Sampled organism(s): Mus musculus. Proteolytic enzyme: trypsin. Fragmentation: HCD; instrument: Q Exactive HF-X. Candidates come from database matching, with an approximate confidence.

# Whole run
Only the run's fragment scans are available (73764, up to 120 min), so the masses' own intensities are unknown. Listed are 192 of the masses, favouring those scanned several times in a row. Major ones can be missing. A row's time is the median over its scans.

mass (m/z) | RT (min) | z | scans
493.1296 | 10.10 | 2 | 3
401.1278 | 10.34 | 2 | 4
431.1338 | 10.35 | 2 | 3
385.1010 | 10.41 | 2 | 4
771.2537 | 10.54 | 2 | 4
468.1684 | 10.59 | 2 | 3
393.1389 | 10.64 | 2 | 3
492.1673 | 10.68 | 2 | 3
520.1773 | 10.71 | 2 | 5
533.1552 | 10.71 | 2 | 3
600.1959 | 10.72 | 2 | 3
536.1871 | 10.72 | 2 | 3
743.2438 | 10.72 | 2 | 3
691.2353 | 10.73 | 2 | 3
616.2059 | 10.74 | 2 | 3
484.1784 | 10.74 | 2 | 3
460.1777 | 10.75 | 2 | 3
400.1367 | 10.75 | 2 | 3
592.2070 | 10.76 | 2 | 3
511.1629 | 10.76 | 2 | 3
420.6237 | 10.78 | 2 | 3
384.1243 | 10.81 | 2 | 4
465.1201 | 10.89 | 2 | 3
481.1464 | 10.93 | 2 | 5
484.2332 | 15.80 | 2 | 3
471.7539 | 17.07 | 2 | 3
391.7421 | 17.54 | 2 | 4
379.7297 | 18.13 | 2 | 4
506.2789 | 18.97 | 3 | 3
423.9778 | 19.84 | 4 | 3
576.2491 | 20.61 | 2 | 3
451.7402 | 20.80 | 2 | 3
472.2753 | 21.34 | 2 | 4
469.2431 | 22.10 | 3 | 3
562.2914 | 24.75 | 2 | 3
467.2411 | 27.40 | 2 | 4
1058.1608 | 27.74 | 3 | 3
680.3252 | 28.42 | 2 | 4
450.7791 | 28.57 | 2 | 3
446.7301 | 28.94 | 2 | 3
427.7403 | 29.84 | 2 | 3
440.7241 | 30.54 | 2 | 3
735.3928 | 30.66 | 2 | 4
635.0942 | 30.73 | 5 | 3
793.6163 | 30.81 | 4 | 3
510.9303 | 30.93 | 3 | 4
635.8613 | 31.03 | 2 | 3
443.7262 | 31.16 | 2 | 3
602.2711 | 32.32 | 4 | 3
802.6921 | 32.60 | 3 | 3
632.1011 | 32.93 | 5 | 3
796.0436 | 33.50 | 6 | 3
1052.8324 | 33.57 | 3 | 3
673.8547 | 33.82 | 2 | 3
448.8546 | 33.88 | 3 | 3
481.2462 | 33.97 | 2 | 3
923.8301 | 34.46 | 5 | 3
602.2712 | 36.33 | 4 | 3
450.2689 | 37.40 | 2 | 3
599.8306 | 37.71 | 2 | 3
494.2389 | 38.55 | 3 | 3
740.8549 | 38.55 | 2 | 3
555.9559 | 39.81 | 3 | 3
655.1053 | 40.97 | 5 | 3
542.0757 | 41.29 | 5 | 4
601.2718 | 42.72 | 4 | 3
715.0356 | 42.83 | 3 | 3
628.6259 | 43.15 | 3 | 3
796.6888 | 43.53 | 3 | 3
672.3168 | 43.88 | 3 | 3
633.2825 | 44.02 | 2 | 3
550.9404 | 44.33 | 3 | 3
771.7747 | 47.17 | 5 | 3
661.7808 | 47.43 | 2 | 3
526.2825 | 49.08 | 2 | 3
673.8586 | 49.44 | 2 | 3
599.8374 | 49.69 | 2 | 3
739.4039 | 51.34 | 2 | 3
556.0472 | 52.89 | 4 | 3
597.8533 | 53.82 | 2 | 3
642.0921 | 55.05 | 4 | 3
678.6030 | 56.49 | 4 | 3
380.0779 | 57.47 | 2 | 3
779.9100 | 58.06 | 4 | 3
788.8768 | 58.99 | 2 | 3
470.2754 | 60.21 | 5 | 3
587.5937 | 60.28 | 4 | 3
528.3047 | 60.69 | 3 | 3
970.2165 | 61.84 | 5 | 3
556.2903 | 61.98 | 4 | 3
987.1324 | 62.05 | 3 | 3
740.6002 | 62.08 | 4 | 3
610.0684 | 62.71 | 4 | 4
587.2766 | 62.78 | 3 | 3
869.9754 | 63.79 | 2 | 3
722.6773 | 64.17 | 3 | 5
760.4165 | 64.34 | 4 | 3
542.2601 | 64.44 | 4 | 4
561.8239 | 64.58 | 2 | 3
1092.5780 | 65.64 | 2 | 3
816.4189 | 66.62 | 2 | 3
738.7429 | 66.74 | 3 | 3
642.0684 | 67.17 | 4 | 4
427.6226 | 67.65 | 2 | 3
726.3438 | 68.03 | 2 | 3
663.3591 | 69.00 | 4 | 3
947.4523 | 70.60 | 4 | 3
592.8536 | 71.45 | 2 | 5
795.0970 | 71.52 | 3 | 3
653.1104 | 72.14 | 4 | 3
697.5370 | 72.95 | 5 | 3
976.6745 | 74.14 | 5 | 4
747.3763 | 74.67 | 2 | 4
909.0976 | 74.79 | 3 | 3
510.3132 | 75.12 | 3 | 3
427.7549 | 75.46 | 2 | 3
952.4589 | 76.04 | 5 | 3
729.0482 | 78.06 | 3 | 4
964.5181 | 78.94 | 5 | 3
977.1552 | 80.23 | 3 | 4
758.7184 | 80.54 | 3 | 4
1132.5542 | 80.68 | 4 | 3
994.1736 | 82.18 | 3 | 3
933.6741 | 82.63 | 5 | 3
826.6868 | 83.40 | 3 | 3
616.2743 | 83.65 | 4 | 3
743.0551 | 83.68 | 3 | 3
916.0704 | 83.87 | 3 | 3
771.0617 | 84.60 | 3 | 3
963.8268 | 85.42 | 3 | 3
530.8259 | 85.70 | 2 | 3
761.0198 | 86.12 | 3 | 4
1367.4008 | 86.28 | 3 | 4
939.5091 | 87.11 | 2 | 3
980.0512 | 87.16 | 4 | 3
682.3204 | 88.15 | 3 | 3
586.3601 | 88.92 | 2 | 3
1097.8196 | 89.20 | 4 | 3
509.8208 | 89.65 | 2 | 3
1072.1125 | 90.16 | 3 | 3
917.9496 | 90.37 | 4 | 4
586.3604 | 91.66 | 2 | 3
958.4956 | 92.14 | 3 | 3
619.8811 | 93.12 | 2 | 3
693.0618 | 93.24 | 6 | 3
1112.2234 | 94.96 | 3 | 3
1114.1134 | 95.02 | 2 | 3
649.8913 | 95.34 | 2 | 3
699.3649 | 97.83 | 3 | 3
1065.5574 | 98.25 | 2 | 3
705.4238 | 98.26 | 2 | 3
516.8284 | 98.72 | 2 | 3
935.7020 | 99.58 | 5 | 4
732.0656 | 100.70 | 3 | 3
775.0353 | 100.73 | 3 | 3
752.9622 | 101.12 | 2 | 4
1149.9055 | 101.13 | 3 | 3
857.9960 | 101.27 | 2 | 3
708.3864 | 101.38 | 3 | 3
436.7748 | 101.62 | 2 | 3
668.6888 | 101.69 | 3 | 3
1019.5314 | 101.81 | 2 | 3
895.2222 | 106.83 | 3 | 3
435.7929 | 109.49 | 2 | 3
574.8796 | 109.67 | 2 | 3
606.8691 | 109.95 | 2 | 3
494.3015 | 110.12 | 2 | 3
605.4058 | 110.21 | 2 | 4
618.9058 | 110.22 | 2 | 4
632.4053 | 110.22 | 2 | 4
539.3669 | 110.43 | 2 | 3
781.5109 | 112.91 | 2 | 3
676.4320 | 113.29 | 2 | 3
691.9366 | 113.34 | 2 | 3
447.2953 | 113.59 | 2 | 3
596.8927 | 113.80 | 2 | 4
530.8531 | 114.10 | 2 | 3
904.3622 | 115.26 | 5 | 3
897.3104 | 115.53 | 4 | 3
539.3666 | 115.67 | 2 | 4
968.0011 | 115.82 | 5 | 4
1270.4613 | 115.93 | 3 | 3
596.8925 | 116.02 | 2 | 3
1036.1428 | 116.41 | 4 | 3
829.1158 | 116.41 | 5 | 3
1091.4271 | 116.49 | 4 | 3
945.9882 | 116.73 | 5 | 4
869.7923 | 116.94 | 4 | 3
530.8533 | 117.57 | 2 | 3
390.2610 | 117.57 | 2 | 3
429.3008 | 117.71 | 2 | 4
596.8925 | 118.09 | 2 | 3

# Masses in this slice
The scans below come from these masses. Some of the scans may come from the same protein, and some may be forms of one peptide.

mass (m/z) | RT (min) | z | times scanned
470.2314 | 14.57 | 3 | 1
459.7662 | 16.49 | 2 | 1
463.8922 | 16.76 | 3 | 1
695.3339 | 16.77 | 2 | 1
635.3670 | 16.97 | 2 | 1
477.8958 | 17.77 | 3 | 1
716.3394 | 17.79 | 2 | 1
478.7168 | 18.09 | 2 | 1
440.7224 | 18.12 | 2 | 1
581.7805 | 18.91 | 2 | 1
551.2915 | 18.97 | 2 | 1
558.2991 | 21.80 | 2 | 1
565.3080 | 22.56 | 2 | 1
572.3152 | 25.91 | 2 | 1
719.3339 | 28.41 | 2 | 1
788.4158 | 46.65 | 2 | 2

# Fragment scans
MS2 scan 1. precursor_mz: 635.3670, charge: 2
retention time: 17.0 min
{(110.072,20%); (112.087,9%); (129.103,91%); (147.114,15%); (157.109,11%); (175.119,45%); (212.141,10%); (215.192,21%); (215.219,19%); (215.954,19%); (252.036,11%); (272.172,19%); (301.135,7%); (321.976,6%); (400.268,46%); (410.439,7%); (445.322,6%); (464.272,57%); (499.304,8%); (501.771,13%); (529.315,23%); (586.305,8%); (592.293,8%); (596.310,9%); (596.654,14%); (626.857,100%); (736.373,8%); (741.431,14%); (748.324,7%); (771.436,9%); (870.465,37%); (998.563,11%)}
Candidate sequences:
  VKDRIEEKPR [99%]
From: Zinc finger CCCH domain-containing protein 13 (Zc3h13, E9Q784)
Peaks accounted for:
112.087,R-NH3 immonium
157.109,y1-H2O+
175.119,y1+
272.172,y2+
400.268,y3+
464.272,y7++
499.304,b4+
529.315,y4+
626.857,precursor-NH3++
741.431,b6+
771.436,y6+
870.465,b7+
998.563,b8+

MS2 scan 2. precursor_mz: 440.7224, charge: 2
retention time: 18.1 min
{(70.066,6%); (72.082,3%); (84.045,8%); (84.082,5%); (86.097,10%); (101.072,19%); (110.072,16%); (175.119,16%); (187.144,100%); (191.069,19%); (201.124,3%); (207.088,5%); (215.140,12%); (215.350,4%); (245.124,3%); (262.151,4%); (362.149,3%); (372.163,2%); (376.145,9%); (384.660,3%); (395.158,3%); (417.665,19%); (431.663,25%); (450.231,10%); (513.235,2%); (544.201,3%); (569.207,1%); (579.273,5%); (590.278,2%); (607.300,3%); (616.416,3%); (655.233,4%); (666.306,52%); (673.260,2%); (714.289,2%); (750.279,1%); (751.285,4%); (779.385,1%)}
Candidate sequences:
  TISESTSR [99%]
From: Zinc finger CCCH domain-containing protein 13 (Zc3h13, E9Q784)
Peaks accounted for:
84.045,E-H2O immonium
86.097,L/I immonium
175.119,y1+
187.144,a2+
201.124,int IS
215.140,b2+
245.124,y2-NH3+
262.151,y2+
450.231,y4+
579.273,y5+
666.306,y6+
779.385,y7+

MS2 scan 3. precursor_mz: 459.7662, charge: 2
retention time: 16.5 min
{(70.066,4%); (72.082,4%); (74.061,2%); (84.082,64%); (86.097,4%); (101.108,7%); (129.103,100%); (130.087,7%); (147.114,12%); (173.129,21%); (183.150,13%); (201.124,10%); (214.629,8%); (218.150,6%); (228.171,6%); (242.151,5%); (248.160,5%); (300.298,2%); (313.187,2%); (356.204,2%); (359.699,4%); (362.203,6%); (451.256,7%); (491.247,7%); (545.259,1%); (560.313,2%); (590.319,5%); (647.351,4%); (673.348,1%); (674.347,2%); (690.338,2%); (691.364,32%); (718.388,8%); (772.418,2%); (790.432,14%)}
Candidate sequences:
  KVTVENTK [99%]
From: Zinc finger CCCH domain-containing protein 13 (Zc3h13, E9Q784)
Peaks accounted for:
72.082,V immonium
74.061,T immonium
84.082,K-NH3 immonium
101.108,a1+
129.103,y1-H2O+
130.087,y1-NH3+
147.114,y1+
228.171,b2+
248.160,y2+
362.203,y3+
451.256,precursor-NH3++
491.247,y4+
590.319,y5+
673.348,y6-H2O+
674.347,y6-NH3+
691.364,y6+
772.418,b7+
790.432,y7+

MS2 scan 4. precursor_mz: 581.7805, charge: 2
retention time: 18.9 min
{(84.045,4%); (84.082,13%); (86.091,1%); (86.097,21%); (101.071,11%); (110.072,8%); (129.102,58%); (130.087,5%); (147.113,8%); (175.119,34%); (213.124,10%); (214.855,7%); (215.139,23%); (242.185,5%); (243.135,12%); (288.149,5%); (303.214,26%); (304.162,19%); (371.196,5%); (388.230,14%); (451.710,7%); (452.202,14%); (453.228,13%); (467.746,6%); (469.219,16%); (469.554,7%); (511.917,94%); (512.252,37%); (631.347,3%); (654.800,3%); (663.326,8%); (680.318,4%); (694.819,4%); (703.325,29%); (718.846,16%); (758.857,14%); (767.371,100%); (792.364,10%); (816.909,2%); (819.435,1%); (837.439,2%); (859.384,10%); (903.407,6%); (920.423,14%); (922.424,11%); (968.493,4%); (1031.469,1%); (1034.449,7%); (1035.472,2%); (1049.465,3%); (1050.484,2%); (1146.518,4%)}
Candidate sequences:
  LEQENMDKR [99%]
From: Zinc finger CCCH domain-containing protein 13 (Zc3h13, E9Q784)
Peaks accounted for:
84.045,E-H2O immonium
84.082,K-NH3 immonium
86.097,L/I immonium
101.071,Q immonium
175.119,y1+
215.139,a2+
243.135,b2+
303.214,y2+
371.196,b3+
451.710,y7-H2O++
452.202,y7-NH3++
663.326,y5+
792.364,y6+
903.407,y7-NH3+
920.423,y7+
1031.469,y8-H2O+
1049.465,y8+

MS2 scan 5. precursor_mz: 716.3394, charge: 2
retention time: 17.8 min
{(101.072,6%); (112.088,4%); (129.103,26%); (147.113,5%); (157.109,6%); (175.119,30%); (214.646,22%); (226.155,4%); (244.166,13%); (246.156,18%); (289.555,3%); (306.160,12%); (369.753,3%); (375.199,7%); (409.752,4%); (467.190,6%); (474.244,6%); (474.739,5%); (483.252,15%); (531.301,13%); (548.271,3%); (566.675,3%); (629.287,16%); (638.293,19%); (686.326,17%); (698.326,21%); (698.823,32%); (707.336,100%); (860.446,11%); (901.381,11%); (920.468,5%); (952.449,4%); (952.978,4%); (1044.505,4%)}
Candidate sequences:
  DVHDYRDREAR [99%]
From: Zinc finger CCCH domain-containing protein 13 (Zc3h13, E9Q784)
Peaks accounted for:
112.088,R-NH3 immonium
157.109,y1-H2O+
175.119,y1+
246.156,y2+
375.199,y3+
467.190,b4+
474.244,y7-H2O++
474.739,y7-NH3++
483.252,y7++
531.301,y4+
629.287,b10++
707.336,precursor-H2O++
901.381,b7+

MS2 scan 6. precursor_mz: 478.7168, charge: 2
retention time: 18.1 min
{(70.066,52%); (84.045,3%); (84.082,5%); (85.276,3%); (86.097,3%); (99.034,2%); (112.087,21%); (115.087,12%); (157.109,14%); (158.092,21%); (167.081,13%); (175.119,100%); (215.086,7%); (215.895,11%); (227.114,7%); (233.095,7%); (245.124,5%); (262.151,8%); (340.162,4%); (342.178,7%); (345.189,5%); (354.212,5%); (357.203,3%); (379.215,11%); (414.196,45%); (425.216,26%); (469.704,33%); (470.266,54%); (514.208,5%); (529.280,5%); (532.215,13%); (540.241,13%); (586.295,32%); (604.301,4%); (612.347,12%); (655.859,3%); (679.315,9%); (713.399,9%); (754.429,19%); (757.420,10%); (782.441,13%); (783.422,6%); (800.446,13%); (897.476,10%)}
Candidate sequences:
  EMRDYSR [99%]
From: Zinc finger CCCH domain-containing protein 13 (Zc3h13, E9Q784)
Peaks accounted for:
84.045,E-H2O immonium
112.087,R-NH3 immonium
157.109,y1-H2O+
158.092,y1-NH3+
175.119,y1+
233.095,a2+
245.124,y2-NH3+
262.151,y2+
340.162,y5-NH3++
414.196,y6++
425.216,y3+
514.208,b4-H2O+
532.215,b4+
540.241,y4+
679.315,y5-NH3+

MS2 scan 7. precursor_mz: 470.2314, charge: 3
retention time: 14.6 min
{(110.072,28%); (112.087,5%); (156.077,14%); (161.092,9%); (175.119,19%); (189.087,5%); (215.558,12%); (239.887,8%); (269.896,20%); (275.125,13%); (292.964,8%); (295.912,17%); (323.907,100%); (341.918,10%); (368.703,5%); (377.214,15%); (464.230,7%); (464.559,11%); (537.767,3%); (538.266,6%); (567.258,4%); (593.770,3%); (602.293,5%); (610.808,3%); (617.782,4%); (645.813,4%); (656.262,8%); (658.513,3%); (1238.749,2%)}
Candidate sequences:
  TSQSHDRRHER [90%]
From: Zinc finger CCCH domain-containing protein 13 (Zc3h13, E9Q784)
Peaks accounted for:
110.072,H immonium
112.087,R-NH3 immonium
161.092,a2+
175.119,y1+
189.087,b2+
368.703,y5-NH3++
377.214,y5++
464.230,precursor-H2O+++
464.559,precursor-NH3+++
537.767,y8-H2O++
538.266,y8-NH3++
602.293,y9-NH3++
610.808,y9++
617.782,b10++
645.813,y10-NH3++
656.262,b6+

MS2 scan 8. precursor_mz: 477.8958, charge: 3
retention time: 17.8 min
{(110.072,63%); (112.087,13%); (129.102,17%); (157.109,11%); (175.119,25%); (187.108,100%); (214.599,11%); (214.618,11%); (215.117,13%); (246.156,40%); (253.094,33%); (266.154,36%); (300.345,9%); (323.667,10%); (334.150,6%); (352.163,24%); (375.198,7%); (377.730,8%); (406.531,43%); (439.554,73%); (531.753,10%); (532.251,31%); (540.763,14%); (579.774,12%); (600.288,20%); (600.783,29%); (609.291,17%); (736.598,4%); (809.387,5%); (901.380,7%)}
Same neutral mass as scan 5, in a different charge state and at about the same time. Recurring here: that scan's b7+, y1+, y2+ and y3+.
Candidate sequences:
  DVHDYRDREAR [98%]
From: Zinc finger CCCH domain-containing protein 13 (Zc3h13, E9Q784)
Peaks accounted for:
110.072,H immonium
112.087,R-NH3 immonium
157.109,y1-H2O+
175.119,y1+
187.108,a2+
246.156,y2+
253.094,int HD
266.154,y4++
323.667,y5++
334.150,b3-H2O+
352.163,b3+
375.198,y3+
406.531,y9+++
439.554,y10+++
531.753,y8-H2O++
532.251,y8-NH3++
540.763,y8++
600.288,y9-H2O++
600.783,y9-NH3++
609.291,y9++
901.380,b7+

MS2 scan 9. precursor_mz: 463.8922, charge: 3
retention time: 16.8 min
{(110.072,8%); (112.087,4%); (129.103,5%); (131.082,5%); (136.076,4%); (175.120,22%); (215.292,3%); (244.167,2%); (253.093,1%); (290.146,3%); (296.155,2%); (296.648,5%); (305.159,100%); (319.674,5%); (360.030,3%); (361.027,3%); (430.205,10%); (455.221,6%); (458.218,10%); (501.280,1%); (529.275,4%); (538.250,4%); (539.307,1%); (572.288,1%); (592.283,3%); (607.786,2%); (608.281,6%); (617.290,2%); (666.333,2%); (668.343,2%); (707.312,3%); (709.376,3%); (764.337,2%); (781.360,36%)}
Candidate sequences:
  SARDVHDYRDR [99%]
From: Zinc finger CCCH domain-containing protein 13 (Zc3h13, E9Q784)
Peaks accounted for:
110.072,H immonium
112.087,R-NH3 immonium
131.082,a2+
136.076,Y immonium
175.120,y1+
253.093,int HD
290.146,y2+
296.155,y4-H2O++
296.648,y4-NH3++
305.159,y4++
430.205,b4+
458.218,precursor-NH3+++
501.280,a5+
529.275,b5+
538.250,y8++
592.283,y4-NH3+
607.786,y9-NH3++
608.281,b10++
666.333,b6+
707.312,y5-NH3+
764.337,b7-NH3+
781.360,b7+

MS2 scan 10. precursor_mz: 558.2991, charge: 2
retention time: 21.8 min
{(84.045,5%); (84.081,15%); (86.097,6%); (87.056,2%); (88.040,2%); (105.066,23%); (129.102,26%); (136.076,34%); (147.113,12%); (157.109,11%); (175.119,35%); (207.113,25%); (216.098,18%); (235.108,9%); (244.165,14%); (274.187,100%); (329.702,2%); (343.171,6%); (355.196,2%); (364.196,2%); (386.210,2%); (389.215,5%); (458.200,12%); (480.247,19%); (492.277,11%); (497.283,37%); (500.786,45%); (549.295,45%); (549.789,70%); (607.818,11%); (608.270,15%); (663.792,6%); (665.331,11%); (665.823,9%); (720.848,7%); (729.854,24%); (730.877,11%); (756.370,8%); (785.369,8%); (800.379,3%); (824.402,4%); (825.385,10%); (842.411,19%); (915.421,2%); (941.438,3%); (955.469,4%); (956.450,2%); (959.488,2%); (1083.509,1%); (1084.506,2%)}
Candidate sequences:
  DARDIRDVR [98%]
From: Zinc finger CCCH domain-containing protein 13 (Zc3h13, E9Q784)
Peaks accounted for:
86.097,L/I immonium
88.040,a1+
157.109,y1-H2O+
175.119,y1+
274.187,y2+
329.702,y5++
343.171,b3+
364.196,b6++
389.215,y3+
458.200,b4+
492.277,y8-NH3++
500.786,y8++
549.295,precursor-H2O++
549.789,precursor-NH3++
824.402,b7-H2O+
825.385,b7-NH3+
842.411,b7+

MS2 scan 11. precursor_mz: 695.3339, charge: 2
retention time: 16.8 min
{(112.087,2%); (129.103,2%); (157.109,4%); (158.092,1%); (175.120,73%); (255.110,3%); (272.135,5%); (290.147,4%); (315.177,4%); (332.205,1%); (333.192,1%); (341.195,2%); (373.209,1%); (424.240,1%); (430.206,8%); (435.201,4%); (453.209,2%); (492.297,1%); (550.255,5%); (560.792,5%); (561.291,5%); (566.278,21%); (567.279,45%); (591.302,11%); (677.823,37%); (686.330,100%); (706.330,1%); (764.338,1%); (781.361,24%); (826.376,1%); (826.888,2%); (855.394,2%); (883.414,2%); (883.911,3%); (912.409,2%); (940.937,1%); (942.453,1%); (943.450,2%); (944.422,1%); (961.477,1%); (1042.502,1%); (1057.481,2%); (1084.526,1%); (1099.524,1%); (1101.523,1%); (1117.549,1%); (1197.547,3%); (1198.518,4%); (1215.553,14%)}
The same neutral mass as scan 9, at another charge and at about the same time. Shared peaks include scan 9's b4+, b7+, y1+ and y2+.
Candidate sequences:
  SARDVHDYRDR [99%]
From: Zinc finger CCCH domain-containing protein 13 (Zc3h13, E9Q784)
Peaks accounted for:
112.087,R-NH3 immonium
157.109,y1-H2O+
158.092,y1-NH3+
175.120,y1+
272.135,y2-H2O+
290.147,y2+
315.177,b3+
430.206,b4+
435.201,int DYR
591.302,y4-H2O+
686.330,precursor-H2O++
706.330,y5-H2O+
764.338,b7-NH3+
781.361,b7+
942.453,y7-H2O+
943.450,y7-H2O+ 13C
944.422,b8+
1057.481,y8-H2O+
1197.547,b10-H2O+
1198.518,b10-NH3+
1215.553,b10+

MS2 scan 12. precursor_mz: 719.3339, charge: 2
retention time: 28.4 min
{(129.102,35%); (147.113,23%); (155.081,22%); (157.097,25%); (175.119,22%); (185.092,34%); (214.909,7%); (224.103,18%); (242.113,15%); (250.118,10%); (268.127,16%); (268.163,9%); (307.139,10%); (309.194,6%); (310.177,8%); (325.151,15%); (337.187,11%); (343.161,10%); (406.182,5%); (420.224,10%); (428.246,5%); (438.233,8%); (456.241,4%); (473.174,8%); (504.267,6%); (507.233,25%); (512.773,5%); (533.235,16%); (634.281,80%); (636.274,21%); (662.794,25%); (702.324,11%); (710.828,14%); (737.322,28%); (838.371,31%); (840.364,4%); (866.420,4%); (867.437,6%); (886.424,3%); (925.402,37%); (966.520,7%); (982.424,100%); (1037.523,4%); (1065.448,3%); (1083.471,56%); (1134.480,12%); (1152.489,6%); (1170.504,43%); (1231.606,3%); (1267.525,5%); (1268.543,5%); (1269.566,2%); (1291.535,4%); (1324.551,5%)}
Candidate sequences:
  LGPSTGSTTETQCR [99%]
From: Zinc finger CCCH domain-containing protein 13 (Zc3h13, E9Q784)
Peaks accounted for:
155.081,int GP
157.097,int PS-CO
175.119,y1+
185.092,int PS
224.103,int GPS-H2O
242.113,int GPS
268.163,b3+
337.187,b4-H2O+
343.161,int GPST
406.182,y3+
428.246,a5+
438.233,b5-H2O+
456.241,b5+
507.233,y4+
533.235,y10-H2O++
634.281,y12++
636.274,y5+
662.794,y13++
737.322,y6+
838.371,y7+
925.402,y8+
982.424,y9+
1083.471,y10+
1152.489,y11-H2O+
1170.504,y11+

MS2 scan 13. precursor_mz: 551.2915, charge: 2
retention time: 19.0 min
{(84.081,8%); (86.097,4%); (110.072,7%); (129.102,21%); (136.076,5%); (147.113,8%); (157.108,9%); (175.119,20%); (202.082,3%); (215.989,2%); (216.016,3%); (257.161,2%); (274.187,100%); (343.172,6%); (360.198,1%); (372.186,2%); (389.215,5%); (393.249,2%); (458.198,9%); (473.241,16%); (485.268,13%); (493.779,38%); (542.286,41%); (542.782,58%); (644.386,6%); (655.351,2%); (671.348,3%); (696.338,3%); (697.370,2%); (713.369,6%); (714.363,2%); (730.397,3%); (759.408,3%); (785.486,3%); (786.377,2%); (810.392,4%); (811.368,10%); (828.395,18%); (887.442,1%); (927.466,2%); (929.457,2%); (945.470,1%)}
Candidate sequences:
  DARDVRDVR [99%]
From: Zinc finger CCCH domain-containing protein 13 (Zc3h13, E9Q784)
Peaks accounted for:
157.108,y1-H2O+
175.119,y1+
257.161,y2-NH3+
274.187,y2+
343.172,b3+
372.186,y3-NH3+
389.215,y3+
458.198,b4+
485.268,y8-NH3++
493.779,y8++
542.286,precursor-H2O++
542.782,precursor-NH3++
644.386,y5+
696.338,b6-NH3+
713.369,b6+
759.408,y6+
810.392,b7-H2O+
811.368,b7-NH3+
828.395,b7+
927.466,b8+

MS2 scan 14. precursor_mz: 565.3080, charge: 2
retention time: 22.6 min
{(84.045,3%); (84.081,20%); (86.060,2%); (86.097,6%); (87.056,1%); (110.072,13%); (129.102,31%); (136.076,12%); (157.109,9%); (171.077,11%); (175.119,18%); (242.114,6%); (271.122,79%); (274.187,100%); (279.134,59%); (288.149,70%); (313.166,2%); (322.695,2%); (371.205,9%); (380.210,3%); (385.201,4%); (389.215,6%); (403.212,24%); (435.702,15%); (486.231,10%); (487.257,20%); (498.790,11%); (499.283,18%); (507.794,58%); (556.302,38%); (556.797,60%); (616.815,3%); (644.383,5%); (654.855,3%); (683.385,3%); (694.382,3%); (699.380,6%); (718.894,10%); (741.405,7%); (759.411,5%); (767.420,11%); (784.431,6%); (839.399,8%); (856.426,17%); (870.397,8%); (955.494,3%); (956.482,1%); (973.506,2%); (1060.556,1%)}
Candidate sequences:
  DVRDVRDVR [99%]
From: Zinc finger CCCH domain-containing protein 13 (Zc3h13, E9Q784)
Peaks accounted for:
157.109,y1-H2O+
175.119,y1+
274.187,y2+
322.695,y5++
371.205,b3+
380.210,y6++
389.215,y3+
486.231,b4+
498.790,y8-H2O++
499.283,y8-NH3++
507.794,y8++
556.302,precursor-H2O++
556.797,precursor-NH3++
644.383,y5+
741.405,b6+
759.411,y6+
839.399,b7-NH3+
856.426,b7+
955.494,b8+

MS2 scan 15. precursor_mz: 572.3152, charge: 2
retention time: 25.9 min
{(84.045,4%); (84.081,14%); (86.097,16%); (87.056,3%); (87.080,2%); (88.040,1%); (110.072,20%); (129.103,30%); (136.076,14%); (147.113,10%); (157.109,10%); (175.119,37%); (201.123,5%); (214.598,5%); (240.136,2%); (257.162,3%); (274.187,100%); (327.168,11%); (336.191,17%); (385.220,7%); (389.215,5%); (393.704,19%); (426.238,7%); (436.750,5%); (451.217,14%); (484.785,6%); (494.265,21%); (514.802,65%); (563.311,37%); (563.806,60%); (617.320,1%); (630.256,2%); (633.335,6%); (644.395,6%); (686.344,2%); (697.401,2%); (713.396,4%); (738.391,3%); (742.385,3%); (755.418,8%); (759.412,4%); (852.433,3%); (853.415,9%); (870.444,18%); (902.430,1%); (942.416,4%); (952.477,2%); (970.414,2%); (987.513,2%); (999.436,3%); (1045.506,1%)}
Candidate sequences:
  DIRDVRDVR [99%]
From: Zinc finger CCCH domain-containing protein 13 (Zc3h13, E9Q784)
Peaks accounted for:
86.097,L/I immonium
88.040,a1+
157.109,y1-H2O+
175.119,y1+
201.123,a2+
257.162,y2-NH3+
274.187,y2+
385.220,b3+
389.215,y3+
514.802,y8++
563.311,precursor-H2O++
563.806,precursor-NH3++
738.391,b6-NH3+
742.385,y6-NH3+
755.418,b6+
759.412,y6+
852.433,b7-H2O+
853.415,b7-NH3+
870.444,b7+

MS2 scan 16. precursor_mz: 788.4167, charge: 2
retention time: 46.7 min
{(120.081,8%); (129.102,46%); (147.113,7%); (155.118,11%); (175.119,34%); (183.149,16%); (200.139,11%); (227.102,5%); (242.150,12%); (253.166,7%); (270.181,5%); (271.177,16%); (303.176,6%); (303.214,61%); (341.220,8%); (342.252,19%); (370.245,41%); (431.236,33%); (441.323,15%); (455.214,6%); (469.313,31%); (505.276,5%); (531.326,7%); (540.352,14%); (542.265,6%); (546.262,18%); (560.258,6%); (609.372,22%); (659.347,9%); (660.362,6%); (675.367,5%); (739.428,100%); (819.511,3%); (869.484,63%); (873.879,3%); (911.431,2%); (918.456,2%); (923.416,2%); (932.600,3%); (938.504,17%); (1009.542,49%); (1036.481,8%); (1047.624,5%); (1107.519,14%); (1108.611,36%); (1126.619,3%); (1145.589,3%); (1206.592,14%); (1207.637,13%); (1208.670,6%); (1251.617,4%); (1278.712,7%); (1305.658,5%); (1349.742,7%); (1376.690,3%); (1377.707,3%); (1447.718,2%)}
Candidate sequences:
  KAAVVAS[+79.9663]PLLDQQR [99%]
From: Zinc finger CCCH domain-containing protein 13 (Zc3h13, E9Q784)
Peaks accounted for:
175.119,y1+
200.139,b2+
242.150,int AAV
253.166,b3-H2O+
270.181,int AVV
271.177,b3+
303.176,y2+
341.220,int AAVV
342.252,a4+
370.245,b4+
431.236,y3+
469.313,b5+
505.276,y9-H3PO4++
540.352,b6+
546.262,y4+
609.372,b7-H3PO4+
659.347,y5+
739.428,precursor-H3PO4++
819.511,b9-H3PO4+
869.484,y7+
932.600,b10-H3PO4+
938.504,y8-H3PO4+
1009.542,y9-H3PO4+
1036.481,y8+
1047.624,b11-H3PO4+
1107.519,y9+
1108.611,y10-H3PO4+
1145.589,b11+
1206.592,y10+
1278.712,y12-H3PO4+
1305.658,y11+
1349.742,y13-H3PO4+
1376.690,y12+
1447.718,y13+

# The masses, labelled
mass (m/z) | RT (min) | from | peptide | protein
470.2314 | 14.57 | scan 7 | TSQSHDRRHER | Zc3h13
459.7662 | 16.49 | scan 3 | KVTVENTK | Zc3h13
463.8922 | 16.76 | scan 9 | SARDVHDYRDR | Zc3h13
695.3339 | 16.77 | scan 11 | SARDVHDYRDR | Zc3h13
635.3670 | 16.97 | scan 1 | VKDRIEEKPR | Zc3h13
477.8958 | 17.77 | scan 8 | DVHDYRDREAR | Zc3h13
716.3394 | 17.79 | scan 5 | DVHDYRDREAR | Zc3h13
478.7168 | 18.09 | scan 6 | EMRDYSR | Zc3h13
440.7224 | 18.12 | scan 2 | TISESTSR | Zc3h13
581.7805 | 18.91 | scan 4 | LEQENMDKR | Zc3h13
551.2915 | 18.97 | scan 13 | DARDVRDVR | Zc3h13
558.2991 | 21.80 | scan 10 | DARDIRDVR | Zc3h13
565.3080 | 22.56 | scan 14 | DVRDVRDVR | Zc3h13
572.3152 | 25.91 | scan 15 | DIRDVRDVR | Zc3h13
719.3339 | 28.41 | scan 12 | LGPSTGSTTETQCR | Zc3h13
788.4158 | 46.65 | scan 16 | KAAVVAS[+79.9663]PLLDQQR | Zc3h13

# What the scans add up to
- Scans 1, 2, 3, 4, 5, 6, 7, 8, 9, 10, 11, 12, 13, 14, 15 and 16: 14 peptides of Zinc finger CCCH domain-containing protein 13 (Zc3h13, E9Q784). These scans cover residues 7-22, 30-43, 180-188, 236-249, 286-295, 405-415, 471-477, 490-503, 521-535 and 554-562 of its 1729 residues.